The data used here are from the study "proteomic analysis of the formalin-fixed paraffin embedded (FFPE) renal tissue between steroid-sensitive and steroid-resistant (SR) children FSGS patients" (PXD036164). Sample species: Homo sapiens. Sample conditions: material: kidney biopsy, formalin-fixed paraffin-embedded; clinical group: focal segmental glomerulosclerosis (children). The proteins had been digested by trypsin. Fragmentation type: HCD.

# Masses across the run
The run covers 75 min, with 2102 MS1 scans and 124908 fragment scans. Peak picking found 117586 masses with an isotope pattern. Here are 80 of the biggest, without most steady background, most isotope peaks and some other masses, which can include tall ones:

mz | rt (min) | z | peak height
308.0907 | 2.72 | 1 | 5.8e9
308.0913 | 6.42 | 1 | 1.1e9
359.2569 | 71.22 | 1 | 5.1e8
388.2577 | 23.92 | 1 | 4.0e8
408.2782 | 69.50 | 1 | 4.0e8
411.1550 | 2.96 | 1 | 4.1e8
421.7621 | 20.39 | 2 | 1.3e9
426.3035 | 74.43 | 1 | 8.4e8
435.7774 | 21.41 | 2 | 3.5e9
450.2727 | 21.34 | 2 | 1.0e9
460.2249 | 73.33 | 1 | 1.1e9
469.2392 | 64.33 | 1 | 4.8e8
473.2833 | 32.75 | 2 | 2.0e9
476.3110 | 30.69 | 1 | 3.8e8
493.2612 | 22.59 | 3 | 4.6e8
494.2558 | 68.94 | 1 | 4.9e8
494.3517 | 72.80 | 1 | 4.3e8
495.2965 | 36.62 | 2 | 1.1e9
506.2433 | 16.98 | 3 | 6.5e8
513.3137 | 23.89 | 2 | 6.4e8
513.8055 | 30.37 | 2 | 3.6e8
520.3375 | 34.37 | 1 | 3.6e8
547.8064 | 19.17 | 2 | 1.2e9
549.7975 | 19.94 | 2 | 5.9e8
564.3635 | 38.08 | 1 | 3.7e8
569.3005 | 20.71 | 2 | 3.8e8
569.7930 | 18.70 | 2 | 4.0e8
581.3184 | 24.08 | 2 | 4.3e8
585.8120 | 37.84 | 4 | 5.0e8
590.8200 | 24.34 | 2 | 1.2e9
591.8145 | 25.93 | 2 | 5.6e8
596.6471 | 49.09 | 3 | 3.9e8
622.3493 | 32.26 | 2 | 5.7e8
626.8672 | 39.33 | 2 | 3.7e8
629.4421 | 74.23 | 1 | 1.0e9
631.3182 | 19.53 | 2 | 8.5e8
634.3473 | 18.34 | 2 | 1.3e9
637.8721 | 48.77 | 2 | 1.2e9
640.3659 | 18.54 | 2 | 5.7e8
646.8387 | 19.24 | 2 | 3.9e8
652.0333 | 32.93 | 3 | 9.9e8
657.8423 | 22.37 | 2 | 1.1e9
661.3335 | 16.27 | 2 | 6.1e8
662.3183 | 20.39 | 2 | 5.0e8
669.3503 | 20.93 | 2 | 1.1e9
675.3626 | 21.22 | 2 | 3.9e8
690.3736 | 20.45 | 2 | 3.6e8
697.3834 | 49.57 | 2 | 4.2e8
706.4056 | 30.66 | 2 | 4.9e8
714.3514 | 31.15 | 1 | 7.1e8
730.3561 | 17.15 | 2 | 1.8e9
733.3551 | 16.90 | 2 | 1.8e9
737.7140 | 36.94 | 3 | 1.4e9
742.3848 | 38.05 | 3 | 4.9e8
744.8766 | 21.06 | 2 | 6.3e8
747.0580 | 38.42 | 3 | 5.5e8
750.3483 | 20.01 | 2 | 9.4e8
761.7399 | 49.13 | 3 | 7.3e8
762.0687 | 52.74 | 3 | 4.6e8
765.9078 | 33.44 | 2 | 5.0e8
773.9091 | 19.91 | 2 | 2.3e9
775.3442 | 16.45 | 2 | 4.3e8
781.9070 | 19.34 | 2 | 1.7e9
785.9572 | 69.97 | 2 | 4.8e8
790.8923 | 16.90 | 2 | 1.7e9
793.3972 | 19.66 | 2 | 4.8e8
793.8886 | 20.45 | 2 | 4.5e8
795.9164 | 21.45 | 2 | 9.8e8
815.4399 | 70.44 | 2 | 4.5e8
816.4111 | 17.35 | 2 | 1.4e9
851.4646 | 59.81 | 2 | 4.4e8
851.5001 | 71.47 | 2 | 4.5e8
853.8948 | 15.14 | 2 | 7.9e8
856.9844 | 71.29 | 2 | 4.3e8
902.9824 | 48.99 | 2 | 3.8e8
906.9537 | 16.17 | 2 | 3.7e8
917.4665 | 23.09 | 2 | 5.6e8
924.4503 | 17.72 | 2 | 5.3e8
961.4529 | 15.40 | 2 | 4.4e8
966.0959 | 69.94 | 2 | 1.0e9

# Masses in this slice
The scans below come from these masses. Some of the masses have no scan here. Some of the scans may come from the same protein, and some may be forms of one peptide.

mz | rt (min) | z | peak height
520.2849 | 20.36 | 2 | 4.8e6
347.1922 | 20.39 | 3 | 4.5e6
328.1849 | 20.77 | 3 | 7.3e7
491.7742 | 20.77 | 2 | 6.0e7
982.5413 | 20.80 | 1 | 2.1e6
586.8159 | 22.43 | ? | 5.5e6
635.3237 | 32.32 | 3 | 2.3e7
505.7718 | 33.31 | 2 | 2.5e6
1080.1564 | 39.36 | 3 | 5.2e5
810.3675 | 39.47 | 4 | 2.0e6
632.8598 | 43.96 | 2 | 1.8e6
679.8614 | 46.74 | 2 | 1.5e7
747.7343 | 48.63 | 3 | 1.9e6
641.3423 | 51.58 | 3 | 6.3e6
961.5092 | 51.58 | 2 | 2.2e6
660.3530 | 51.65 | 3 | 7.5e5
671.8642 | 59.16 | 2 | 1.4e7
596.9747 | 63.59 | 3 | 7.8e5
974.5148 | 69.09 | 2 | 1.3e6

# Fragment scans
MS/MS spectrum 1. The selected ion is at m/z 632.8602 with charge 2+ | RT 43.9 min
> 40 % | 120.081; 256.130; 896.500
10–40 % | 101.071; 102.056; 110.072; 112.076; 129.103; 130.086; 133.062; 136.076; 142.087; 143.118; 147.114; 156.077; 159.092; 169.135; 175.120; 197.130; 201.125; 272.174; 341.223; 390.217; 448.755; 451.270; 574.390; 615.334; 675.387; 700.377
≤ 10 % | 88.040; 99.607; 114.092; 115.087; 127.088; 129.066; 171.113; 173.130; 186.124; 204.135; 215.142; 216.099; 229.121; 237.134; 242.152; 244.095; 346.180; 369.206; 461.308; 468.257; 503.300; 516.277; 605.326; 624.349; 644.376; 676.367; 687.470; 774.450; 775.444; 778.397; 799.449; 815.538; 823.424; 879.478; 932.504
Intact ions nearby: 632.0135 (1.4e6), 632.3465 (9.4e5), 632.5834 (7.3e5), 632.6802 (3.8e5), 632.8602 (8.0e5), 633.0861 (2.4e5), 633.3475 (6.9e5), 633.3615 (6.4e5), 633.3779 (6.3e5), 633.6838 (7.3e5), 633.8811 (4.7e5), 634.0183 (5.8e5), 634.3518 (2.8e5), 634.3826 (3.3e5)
Assignments:
896.500 → y_8
256.130 → b_2
175.120 → y_1
700.377 → y_6
101.071 → imm. Q
341.223 → a_3
448.755 → y_8^2
142.087 → b_1
272.174 → y_2
799.449 → y_7
624.349 → prec-NH3^2
468.257 → y_4-NH3
114.092 → a_1
Best hit: [Formyl]-LNIPVSQVNPR
Confidence in the match: very likely, 85%
Other contenders: something else - long shot, 15%

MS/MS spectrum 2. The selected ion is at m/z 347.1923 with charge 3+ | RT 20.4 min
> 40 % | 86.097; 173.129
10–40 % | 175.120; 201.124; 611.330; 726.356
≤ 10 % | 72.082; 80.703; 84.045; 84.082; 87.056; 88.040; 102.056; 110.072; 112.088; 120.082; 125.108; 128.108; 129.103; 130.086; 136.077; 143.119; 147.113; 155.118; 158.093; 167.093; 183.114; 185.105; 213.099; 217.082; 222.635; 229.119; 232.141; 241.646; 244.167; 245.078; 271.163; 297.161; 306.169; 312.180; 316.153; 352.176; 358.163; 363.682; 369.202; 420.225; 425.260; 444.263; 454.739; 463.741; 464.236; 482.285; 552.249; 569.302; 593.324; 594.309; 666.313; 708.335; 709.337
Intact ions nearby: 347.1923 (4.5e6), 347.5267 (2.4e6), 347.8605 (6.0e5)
Assignments:
86.097 → imm. L/I
173.129 → a_2
726.356 → y_5
175.120 → y_1
611.330 → y_4
201.124 → b_2
363.682 → y_5^2
420.225 → y_6^2
463.741 → y_7^2
482.285 → y_3
369.202 → y_2
297.161 → y_4-H2O^2
316.153 → internal SLD
709.337 → y_5-NH3
306.169 → y_4^2
241.646 → y_3^2
183.114 → b_2-H2O
229.119 → internal LD
245.078 → internal DE
593.324 → y_4-H2O
552.249 → internal DELH[Carbamidomethyl]
110.072 → imm. H
84.045 → imm. E-H2O
88.040 → imm. D
102.056 → imm. E
158.093 → y_1-NH3
358.163 → internal LDE
112.088 → imm. R-NH3
454.739 → y_7-H2O^2
185.105 → y_2^2
594.309 → y_4-NH3
352.176 → y_2-NH3
217.082 → internal DE-CO
Best hit: LSLDELH[Carbamidomethyl]R
Confidence in the match: likely, 75%
Other contenders: something else - long shot, 25%

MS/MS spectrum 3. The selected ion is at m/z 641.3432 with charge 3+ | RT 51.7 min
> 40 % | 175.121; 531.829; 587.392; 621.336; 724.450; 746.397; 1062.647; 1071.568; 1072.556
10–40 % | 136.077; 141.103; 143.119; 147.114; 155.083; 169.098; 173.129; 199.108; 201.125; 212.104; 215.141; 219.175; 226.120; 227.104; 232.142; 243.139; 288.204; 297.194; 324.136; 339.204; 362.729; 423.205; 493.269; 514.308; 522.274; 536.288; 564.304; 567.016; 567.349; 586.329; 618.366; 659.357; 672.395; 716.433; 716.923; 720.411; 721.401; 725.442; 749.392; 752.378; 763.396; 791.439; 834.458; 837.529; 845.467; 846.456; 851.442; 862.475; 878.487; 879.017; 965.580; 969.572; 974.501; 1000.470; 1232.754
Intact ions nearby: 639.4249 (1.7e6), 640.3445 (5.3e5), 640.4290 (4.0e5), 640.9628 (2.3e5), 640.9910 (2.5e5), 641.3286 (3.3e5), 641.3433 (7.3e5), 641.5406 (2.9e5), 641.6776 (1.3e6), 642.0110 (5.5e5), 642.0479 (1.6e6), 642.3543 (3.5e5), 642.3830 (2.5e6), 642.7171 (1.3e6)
Assignments:
621.336 → b_6
1071.568 → y_9
746.397 → y_6
175.121 → y_1
845.467 → y_7
720.411 → b_7
522.274 → b_5
423.205 → b_4
659.357 → y_5
536.288 → y_9^2
974.501 → y_8
851.442 → b_8
212.104 → b_4^2
232.142 → y_2
791.439 → y_14-NH3^2
324.136 → b_3
Best hit: GHEVVVVMPEVSWQLGR
Confidence in the match: near certain, 99%
Other contenders: nothing close
Likely interfering peptide: APGPGLAQGLPQLHSLVLR (3+, m/z 642.05): b_2 169.098, b_3 226.120, y_2 288.204, y_5 587.392, y_6 724.450, y_9 1062.647, y_11 1232.754

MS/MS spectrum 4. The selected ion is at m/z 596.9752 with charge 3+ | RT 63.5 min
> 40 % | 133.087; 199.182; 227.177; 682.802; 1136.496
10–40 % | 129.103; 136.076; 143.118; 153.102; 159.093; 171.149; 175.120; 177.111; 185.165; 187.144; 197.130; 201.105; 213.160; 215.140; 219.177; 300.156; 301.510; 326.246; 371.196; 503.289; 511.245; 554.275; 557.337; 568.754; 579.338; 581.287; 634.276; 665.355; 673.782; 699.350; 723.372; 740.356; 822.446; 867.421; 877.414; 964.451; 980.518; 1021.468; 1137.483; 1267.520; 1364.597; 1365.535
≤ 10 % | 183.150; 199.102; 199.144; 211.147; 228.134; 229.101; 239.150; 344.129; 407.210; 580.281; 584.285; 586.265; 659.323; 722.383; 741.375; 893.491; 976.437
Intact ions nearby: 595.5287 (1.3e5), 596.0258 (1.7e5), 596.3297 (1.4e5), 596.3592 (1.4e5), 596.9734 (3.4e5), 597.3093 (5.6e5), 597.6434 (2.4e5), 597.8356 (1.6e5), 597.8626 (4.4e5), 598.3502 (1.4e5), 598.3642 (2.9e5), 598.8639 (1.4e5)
Assignments:
227.177 → b_2
199.182 → a_2
682.802 → y_11^2
1136.496 → y_9
568.754 → y_9^2
326.246 → b_3
175.120 → y_1
201.105 → internal PM-CO
634.276 → y_10^2
740.356 → y_5
1021.468 → y_8
171.149 → internal VV-CO
554.275 → y_4
511.245 → y_8^2
213.160 → internal LV
185.165 → internal LV-CO
1267.520 → y_10
1364.597 → y_11
159.093 → imm. W
964.451 → y_7
877.414 → y_6
197.130 → internal VP
199.144 → internal VV
229.101 → internal PM
344.129 → internal PMD
407.210 → y_3
Best hit: LLVVPMDGSHWFTMR
Confidence in the match: near certain, 99%
Other contenders: nothing close

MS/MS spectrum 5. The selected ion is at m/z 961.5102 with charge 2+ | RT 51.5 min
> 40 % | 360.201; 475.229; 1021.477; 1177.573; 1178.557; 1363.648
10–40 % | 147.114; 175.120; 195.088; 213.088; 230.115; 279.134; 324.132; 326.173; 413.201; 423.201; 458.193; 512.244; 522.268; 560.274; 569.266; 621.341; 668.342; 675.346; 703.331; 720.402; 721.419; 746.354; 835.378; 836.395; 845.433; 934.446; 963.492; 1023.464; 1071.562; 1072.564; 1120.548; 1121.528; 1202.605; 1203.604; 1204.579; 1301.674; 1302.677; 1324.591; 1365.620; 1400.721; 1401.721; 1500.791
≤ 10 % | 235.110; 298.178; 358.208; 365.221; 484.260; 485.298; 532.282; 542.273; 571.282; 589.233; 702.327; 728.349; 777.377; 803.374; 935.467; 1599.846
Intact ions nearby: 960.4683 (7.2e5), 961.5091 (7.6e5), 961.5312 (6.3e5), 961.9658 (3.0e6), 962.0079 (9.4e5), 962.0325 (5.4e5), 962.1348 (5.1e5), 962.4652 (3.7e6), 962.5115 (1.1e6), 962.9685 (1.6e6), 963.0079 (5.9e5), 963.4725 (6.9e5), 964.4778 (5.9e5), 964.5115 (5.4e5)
The same neutral mass as scan 3, at another charge and at about the same time. Shared peaks include that scan's b_3, b_4, b_5, b_6, b_7, y_1 and y_9.
Assignments:
324.132 → b_3
1072.564 → y_9 iso1
1071.562 → y_9
423.201 → b_4
522.268 → b_5
195.088 → b_2
621.341 → b_6
1301.674 → y_11
175.120 → y_1
1202.605 → y_10
720.402 → b_7
Best hit: GHEVVVVMPEVSWQLGR
Confidence in the match: near certain, 98%
Other contenders: nothing close
Likely interfering peptide: FSPDLWGVSVC[Carbamidomethyl]TVDGQR (2+, m/z 961.96): b_2 235.110, y_3 360.201, y_4 475.229, b_5 560.274, y_6 675.346, b_6 746.354, b_7 803.374, y_7 835.378, y_8 934.446, y_9 1021.477, y_10 1120.548, y_11 1177.573, y_12 1363.648

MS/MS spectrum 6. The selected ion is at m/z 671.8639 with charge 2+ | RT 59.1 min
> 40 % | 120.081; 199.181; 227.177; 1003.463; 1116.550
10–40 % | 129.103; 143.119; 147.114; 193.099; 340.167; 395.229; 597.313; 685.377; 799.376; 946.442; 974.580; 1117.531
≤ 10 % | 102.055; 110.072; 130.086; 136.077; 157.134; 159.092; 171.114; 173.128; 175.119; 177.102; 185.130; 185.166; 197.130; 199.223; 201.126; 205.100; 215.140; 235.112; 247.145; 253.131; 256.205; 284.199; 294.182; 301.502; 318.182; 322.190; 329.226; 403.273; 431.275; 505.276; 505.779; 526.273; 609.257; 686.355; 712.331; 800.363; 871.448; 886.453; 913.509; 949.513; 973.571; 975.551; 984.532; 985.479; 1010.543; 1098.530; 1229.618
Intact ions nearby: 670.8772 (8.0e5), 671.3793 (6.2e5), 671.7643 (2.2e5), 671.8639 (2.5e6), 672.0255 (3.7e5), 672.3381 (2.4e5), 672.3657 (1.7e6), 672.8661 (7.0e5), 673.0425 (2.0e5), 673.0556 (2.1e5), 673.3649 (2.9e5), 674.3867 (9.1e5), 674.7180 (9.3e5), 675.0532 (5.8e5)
Assignments:
199.181 → a_2
227.177 → b_2
1003.463 → y_9
1116.550 → y_10
120.081 → imm. F
799.376 → y_7
946.442 → y_8
395.229 → y_3
597.313 → y_5
143.119 → internal LG-CO
129.103 → y_1-H2O
147.114 → y_1
526.273 → y_4
712.331 → y_6
294.182 → y_2
318.182 → internal LGF
284.199 → internal LLG
1229.618 → y_11
130.086 → y_1-NH3
177.102 → internal GF-CO
171.114 → internal LG
1098.530 → y_10-H2O
205.100 → internal GF
Best hit: ILLGFSDAMTFK
Confidence in the match: toss-up, 60%
Other contenders: LLLGFSDAMTFK - long shot, 35%

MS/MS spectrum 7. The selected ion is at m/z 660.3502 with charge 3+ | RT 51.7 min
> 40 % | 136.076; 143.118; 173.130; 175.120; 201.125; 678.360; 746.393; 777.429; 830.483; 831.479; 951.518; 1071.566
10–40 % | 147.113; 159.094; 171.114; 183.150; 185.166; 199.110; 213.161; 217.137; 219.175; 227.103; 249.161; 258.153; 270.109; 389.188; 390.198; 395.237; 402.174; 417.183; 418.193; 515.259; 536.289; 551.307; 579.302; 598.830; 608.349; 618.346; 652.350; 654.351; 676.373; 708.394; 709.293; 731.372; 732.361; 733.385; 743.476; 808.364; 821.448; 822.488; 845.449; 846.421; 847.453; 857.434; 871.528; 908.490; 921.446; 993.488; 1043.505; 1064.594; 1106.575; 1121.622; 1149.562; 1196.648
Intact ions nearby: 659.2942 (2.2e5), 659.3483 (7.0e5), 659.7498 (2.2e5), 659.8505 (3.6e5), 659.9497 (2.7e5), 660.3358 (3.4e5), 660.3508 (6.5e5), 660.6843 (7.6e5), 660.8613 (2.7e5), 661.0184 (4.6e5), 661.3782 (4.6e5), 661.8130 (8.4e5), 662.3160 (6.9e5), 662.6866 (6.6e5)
Assignments:
1071.566 → y_9
678.360 → b_6
175.120 → y_1
777.429 → b_7
746.393 → y_6
159.094 → imm. W
654.351 → prec-H2O^3
536.289 → y_9^2
Best hit: GH[Carbamidomethyl]EVVVVMPEVSWQLGR
Confidence in the match: long shot, 25%
Other contenders: [Carbamidomethyl]-GHEVVVVMPEVSWQLGR - long shot, 10%; something else - likely, 65%

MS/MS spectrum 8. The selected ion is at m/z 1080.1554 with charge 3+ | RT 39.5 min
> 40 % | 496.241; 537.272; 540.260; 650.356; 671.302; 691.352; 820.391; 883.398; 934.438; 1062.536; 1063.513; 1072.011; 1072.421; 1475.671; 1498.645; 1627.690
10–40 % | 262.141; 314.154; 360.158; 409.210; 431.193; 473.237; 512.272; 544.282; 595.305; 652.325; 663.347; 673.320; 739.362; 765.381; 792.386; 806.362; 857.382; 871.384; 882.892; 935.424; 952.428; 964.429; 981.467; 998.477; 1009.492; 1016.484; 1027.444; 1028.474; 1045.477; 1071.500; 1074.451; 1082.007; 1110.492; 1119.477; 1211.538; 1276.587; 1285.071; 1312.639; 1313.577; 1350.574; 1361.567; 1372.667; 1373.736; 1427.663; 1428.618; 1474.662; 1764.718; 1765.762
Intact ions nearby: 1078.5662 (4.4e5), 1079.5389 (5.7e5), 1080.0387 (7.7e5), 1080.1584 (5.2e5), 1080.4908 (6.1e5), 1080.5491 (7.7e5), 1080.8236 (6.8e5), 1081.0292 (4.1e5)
Assignments:
496.241 → y_4
1498.645 → y_14
671.302 → b_6
540.260 → b_5
1627.690 → y_15
1475.671 → b_12 iso1
883.398 → y_16^2 iso1
739.362 → y_7
1474.662 → b_12
981.467 → y_9
1285.071 → b_22-H2O^2
314.154 → b_3-H2O
1361.567 → b_11
262.141 → y_2
857.382 → b_7
882.892 → y_16^2
806.362 → b_13^2
1119.477 → b_9
1313.577 → b_23-H2O^2
652.325 → y_6
1110.492 → y_10
409.210 → y_3
1211.538 → y_11
964.429 → y_9-NH3
1074.451 → prec-NH3^3
595.305 → y_5
Best hit: MTVAHMWFDNQIHEADTTENQSGVSFDK
Confidence in the match: near certain, 99%
Other contenders: nothing close

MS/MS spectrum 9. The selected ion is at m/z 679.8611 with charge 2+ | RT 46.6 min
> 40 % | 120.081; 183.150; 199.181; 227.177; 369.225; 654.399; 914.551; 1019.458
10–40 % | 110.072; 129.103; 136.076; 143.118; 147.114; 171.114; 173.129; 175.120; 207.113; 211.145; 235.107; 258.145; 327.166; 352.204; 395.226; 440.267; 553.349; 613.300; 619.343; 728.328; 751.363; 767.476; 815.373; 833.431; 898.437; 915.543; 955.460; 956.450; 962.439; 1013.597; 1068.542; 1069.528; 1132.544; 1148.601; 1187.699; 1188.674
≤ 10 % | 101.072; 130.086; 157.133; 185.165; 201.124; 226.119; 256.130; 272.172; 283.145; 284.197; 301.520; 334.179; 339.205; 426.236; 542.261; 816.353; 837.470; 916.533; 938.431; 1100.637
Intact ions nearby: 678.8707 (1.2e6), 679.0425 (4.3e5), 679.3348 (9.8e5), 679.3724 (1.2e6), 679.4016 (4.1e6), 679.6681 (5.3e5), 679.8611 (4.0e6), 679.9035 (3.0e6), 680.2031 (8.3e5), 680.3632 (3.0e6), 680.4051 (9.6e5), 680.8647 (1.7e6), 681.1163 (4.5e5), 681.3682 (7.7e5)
Assignments:
199.181 → a_2
227.177 → b_2
120.081 → imm. F
1019.458 → y_9
955.460 → y_9-CH4SO
1132.544 → y_10
1068.542 → y_10-CH4SO
815.373 → y_7
129.103 → y_1-H2O
147.114 → y_1
1148.601 → b_11-CH4SO
751.363 → y_7-CH4SO
962.439 → y_8
898.437 → y_8-CH4SO
613.300 → y_5
728.328 → y_6
395.226 → y_3
284.197 → internal LLG
130.086 → y_1-NH3
542.261 → y_4
Best hit: ILLGFSDAM[Oxidation]TFK
Confidence in the match: toss-up, 60%
Other contenders: LLLGFSDAM[Oxidation]TFK - long shot, 35%

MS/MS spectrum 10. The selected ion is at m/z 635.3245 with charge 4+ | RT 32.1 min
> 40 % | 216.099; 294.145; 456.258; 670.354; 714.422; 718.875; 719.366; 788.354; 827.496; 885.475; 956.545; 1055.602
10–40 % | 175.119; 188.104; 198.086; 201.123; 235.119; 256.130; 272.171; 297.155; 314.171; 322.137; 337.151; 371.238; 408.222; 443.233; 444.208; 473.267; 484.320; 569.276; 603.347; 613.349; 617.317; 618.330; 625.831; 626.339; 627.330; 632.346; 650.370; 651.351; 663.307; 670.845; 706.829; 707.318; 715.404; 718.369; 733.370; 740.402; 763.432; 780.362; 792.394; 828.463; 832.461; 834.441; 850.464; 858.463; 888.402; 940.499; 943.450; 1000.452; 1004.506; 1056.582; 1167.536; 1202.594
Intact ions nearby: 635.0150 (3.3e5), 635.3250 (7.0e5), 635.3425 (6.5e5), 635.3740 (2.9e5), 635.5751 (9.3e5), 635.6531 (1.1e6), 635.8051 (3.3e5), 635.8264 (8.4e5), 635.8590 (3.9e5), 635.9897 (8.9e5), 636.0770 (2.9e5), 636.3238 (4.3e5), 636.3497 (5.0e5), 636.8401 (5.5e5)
Assignments:
788.354 → y_13^2
832.461 → b_8-H2O
706.829 → y_12^2
650.370 → b_6
1000.452 → y_8
850.464 → b_8
943.450 → y_7
763.432 → b_7
888.402 → y_15^2
663.307 → y_11^2
632.346 → b_6-H2O
Best hit: LLHQTGLSLYSTSHGFYEEEVK
Confidence in the match: very likely, 90%
Other contenders: nothing close
Likely interfering peptide: NTVEITELPVR (2+, m/z 635.86): y_1 175.119, b_2 216.099, y_3 371.238, b_4 444.208, y_7 827.496, y_8 956.545

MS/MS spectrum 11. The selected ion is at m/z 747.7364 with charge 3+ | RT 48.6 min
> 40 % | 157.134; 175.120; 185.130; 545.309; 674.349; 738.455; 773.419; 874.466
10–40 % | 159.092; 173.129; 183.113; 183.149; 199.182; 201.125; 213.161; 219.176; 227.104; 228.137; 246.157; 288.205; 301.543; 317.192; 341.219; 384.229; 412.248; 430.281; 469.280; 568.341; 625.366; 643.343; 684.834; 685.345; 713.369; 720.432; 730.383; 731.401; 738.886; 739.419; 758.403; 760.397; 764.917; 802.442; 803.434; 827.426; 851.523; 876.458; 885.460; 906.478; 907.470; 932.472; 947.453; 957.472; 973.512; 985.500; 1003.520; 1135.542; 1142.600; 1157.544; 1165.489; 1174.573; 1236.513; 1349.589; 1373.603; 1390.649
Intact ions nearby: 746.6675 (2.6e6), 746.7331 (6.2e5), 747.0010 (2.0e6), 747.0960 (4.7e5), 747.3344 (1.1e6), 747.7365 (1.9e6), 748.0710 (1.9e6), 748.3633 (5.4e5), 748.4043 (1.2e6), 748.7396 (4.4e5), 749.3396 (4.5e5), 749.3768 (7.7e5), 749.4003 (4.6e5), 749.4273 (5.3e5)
Assignments:
674.349 → y_6
874.466 → y_8
773.419 → y_7
738.455 → b_8
185.130 → b_2
175.120 → y_1
157.134 → a_2
545.309 → y_5
430.281 → y_4
625.366 → b_7
1003.520 → y_9
1174.573 → y_11
228.137 → internal AK[Formyl]
317.192 → y_3
201.125 → internal IS
246.157 → y_2
1157.544 → y_11-NH3
173.129 → internal IS-CO
906.478 → y_18-H2O^2
412.248 → b_4
183.113 → internal IS-H2O
568.341 → b_6
384.229 → internal AK[Formyl]GV
1390.649 → y_13
851.523 → b_9
341.219 → internal IAK[Formyl]
985.500 → y_9-H2O
1373.603 → y_13-NH3
720.432 → b_8-H2O
469.280 → b_5
Best hit: AIAK[Formyl]GVGIISEGNETVEDIAAR
Confidence in the match: likely, 80%
Other contenders: [Formyl]-AIAKGVGIISEGNETVEDIAAR - long shot, 5%

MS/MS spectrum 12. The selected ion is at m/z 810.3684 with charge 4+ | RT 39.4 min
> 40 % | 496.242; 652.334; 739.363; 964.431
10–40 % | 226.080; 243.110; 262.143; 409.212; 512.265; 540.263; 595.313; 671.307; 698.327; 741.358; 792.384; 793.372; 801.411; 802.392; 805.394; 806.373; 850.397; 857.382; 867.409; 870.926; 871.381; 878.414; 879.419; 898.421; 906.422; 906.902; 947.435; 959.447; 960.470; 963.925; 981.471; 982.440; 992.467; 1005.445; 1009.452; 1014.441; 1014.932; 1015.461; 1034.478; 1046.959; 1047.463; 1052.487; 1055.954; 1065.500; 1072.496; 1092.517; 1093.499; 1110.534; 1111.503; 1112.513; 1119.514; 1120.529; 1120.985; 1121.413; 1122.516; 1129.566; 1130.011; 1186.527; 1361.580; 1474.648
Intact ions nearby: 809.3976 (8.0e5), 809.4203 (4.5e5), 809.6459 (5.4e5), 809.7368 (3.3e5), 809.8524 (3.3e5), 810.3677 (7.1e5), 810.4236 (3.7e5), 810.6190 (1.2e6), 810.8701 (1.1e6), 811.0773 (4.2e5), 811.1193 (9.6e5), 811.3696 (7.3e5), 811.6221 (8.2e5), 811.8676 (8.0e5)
The same neutral mass as scan 8, in a different charge state and at about the same time. The peaks in common include that scan's b_13^2, y_2, y_3, y_4, y_5, y_6, y_7 and y_9.
Assignments:
739.363 → y_7
652.334 → y_6
496.242 → y_4
964.431 → y_9-NH3
981.471 → y_9
963.925 → b_16^2
1005.445 → b_17-H2O^2
671.307 → b_6
262.143 → y_2
409.212 → y_3
850.397 → y_8-NH3
1055.954 → b_18-H2O^2
540.263 → b_5
595.313 → y_5
857.382 → b_7
906.422 → b_15^2
1474.648 → b_12
1120.985 → b_19-NH3^2
867.409 → y_8
1092.517 → y_10-H2O
1110.534 → y_10
806.373 → b_13^2
512.265 → a_5
1014.441 → b_17^2
1093.499 → y_10-NH3
1361.580 → b_11
1186.527 → b_20^2
243.110 → internal NQ
Best hit: MTVAHMWFDNQIHEADTTENQSGVSFDK
Confidence in the match: near certain, 99%
Other contenders: nothing close

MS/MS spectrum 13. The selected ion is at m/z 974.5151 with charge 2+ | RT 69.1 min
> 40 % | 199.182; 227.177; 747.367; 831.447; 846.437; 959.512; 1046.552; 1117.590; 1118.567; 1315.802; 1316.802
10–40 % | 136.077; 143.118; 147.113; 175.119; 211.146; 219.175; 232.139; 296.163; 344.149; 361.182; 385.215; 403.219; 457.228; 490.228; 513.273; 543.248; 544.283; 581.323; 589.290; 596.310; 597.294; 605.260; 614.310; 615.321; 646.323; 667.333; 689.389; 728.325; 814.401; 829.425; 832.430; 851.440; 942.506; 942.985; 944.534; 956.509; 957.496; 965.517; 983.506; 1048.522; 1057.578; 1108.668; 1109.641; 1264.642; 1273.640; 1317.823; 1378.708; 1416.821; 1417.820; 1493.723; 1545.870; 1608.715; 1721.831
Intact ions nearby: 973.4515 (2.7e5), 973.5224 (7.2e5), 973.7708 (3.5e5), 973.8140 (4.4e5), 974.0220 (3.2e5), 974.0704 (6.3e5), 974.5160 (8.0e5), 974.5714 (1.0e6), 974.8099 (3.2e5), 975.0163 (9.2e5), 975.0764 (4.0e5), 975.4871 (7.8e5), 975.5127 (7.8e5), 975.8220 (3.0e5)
Assignments:
1117.590 → y_11
1046.552 → y_10
846.437 → y_8
747.367 → y_7
227.177 → b_2
199.182 → a_2
959.512 → y_9
646.323 → y_6
1264.642 → y_12
490.228 → y_4
1378.708 → y_13
942.506 → y_9-NH3
175.119 → y_1
965.517 → prec-H2O^2
232.139 → y_2
1493.723 → y_14
361.182 → y_3
1721.831 → y_16
667.333 → b_6-NH3
457.228 → internal LLDD
589.290 → y_5
814.401 → b_7-NH3
Best hit: ILLDDNFASIVTGVEEGR
Confidence in the match: near certain, 99%
Other contenders: nothing close

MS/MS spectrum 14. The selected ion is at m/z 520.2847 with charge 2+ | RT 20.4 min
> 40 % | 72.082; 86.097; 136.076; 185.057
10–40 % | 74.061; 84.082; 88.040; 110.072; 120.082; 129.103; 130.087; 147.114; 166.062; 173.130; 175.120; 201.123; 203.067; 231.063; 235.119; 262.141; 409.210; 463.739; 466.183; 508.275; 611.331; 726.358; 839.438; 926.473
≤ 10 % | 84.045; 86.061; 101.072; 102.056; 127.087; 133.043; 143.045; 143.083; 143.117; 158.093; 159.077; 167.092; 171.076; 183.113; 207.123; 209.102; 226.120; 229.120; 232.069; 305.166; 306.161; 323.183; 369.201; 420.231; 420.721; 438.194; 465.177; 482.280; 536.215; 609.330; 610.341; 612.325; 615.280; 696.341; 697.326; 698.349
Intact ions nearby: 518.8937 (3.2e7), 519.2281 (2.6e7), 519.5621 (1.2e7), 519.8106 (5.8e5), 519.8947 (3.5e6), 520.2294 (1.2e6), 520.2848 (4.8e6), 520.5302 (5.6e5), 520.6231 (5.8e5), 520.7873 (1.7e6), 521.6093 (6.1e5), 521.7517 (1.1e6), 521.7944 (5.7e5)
Assignments:
86.097 → imm. L/I
173.130 → a_2
88.040 → imm. D
110.072 → imm. H
201.123 → b_2
175.120 → y_1
726.358 → y_5
611.331 → y_4
926.473 → y_7
463.739 → y_7^2
839.438 → y_6
84.045 → imm. E-H2O
306.161 → y_4^2
102.056 → imm. E
369.201 → y_2
482.280 → y_3
158.093 → y_1-NH3
183.113 → b_2-H2O
Best hit: LSLDELH[Carbamidomethyl]R
Confidence in the match: very likely, 90%
Other contenders: nothing close

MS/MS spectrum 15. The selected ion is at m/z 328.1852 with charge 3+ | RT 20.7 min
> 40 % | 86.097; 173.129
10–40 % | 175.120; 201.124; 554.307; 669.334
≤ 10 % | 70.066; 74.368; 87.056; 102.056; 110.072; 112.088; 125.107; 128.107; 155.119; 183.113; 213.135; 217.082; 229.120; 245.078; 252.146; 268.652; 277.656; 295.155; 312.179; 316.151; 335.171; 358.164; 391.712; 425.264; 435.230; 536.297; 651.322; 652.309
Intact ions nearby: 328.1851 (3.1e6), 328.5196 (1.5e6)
Relative to scan 14, the neutral mass is about 57.02 Da lighter. Shared peaks include scan 14's b_2 and y_1. Moved by the same mass, divided by the ion's charge: that scan's y_2 to 312.179, y_3 to 425.264, y_4 to 554.307, y_4^2 to 277.656, y_5 to 669.334.
Assignments:
86.097 → imm. L/I
173.129 → a_2
669.334 → y_5
201.124 → b_2
554.307 → y_4
175.120 → y_1
425.264 → y_3
312.179 → y_2
335.171 → y_5^2
391.712 → y_6^2
110.072 → imm. H
183.113 → b_2-H2O
435.230 → y_7^2
268.652 → y_4-H2O^2
245.078 → internal DE
229.120 → internal LD
316.151 → internal SLD
652.309 → y_5-NH3
536.297 → y_4-H2O
295.155 → y_2-NH3
651.322 → y_5-H2O
217.082 → internal DE-CO
358.164 → internal LDE
102.056 → imm. E
112.088 → imm. R-NH3
277.656 → y_4^2
213.135 → y_3^2
Best hit: LSLDELHR
Confidence in the match: near certain, 99%
Other contenders: nothing close

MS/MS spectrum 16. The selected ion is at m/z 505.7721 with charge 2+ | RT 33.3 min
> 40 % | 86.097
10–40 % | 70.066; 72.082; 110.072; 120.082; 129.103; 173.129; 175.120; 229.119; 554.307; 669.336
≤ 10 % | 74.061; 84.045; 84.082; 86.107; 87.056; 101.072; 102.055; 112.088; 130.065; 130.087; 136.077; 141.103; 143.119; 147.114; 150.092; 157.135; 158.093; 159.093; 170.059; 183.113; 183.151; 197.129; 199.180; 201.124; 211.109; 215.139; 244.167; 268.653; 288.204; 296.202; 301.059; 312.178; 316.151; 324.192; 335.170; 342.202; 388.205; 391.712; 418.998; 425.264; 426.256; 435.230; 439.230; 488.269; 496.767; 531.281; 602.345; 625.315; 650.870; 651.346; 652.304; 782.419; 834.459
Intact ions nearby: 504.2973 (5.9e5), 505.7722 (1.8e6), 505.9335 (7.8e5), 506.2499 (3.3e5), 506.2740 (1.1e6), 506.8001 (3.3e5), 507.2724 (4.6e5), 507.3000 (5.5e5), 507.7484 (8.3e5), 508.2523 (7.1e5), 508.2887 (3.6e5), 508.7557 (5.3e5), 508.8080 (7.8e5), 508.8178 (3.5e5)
Relative to scan 15, the neutral mass is about 28.00 Da heavier. The peaks in common include scan 15's y_1, y_2, y_3, y_4, y_5, y_5^2, y_6^2 and y_7^2. Shifted by that mass: scan 15's b_2 to 229.119.
Assignments:
86.097 → imm. L/I
669.336 → y_5
175.120 → y_1
554.307 → y_4
110.072 → imm. H
229.119 → b_2
425.264 → y_3
312.178 → y_2
201.124 → a_2
782.419 → y_6
211.109 → b_2-H2O
102.055 → imm. E
84.045 → imm. E-H2O
391.712 → y_6^2
496.767 → prec-H2O^2
112.088 → imm. R-NH3
342.202 → b_3
435.230 → y_7^2
324.192 → b_3-H2O
158.093 → y_1-NH3
652.304 → y_5-NH3
316.151 → internal SLD
335.170 → y_5^2
268.653 → y_4-H2O^2
Best hit: [Formyl]-LSLDELHR
Confidence in the match: very likely, 90%
Other contenders: nothing close

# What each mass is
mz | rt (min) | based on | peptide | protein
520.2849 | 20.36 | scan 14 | LSLDELH[Carbamidomethyl]R | ATP1A1
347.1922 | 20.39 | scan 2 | LSLDELH[Carbamidomethyl]R (uncertain) | ATP1A1, if the peptide is right
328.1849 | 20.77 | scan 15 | LSLDELHR | ATP1A1
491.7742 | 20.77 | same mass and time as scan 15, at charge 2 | LSLDELHR | ATP1A1
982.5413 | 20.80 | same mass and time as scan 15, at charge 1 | LSLDELHR | ATP1A1
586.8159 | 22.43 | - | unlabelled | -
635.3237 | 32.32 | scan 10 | LLHQTGLSLYSTSHGFYEEEVK | ECHDC1
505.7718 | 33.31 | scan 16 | [Formyl]-LSLDELHR | ATP1A1
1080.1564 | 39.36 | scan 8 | MTVAHMWFDNQIHEADTTENQSGVSFDK | ATP1A1
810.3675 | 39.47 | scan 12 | MTVAHMWFDNQIHEADTTENQSGVSFDK | ATP1A1
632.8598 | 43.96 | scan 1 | [Formyl]-LNIPVSQVNPR | ATP1A1 (or a close relative)
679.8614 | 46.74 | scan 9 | ILLGFSDAM[Oxidation]TFK (I or L uncertain) | UGT1A9 (or a close relative)
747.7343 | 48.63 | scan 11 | AIAK[Formyl]GVGIISEGNETVEDIAAR (site uncertain) | ATP1A1 (or a close relative)
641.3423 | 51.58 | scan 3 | GHEVVVVMPEVSWQLGR | UGT1A9 (or a close relative)
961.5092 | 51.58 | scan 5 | GHEVVVVMPEVSWQLGR | UGT1A9 (or a close relative)
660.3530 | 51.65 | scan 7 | GH[Carbamidomethyl]EVVVVMPEVSWQLGR (only a guess) | UGT1A9 (or a close relative), if the peptide is right
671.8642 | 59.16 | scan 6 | ILLGFSDAMTFK (I or L uncertain) | UGT1A9 (or a close relative)
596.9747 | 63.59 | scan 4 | LLVVPMDGSHWFTMR | UGT1A9
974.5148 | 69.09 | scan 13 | ILLDDNFASIVTGVEEGR | ATP1A1 (or a close relative)

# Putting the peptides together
- Scans 1, 8, 11, 12, 13, 14, 15 and 16: 5 peptides of Sodium/potassium-transporting ATPase subunit alpha-1 (ATP1A1, P05023). These scans cover residues 46-53, 386-413, 626-658 and 749-766 of its 1023 residues. 3 of the peptides could also come from a close relative. Scan 2 may belong here too.
- Scans 3, 4, 5, 6 and 9: 3 peptides of UDP-glucuronosyltransferase 1A9 (UGT1A9, O60656). These scans cover residues 28-42, 52-68 and 193-204 of its 530 residues. 2 of the peptides could also come from a close relative. Scan 7 may belong here too.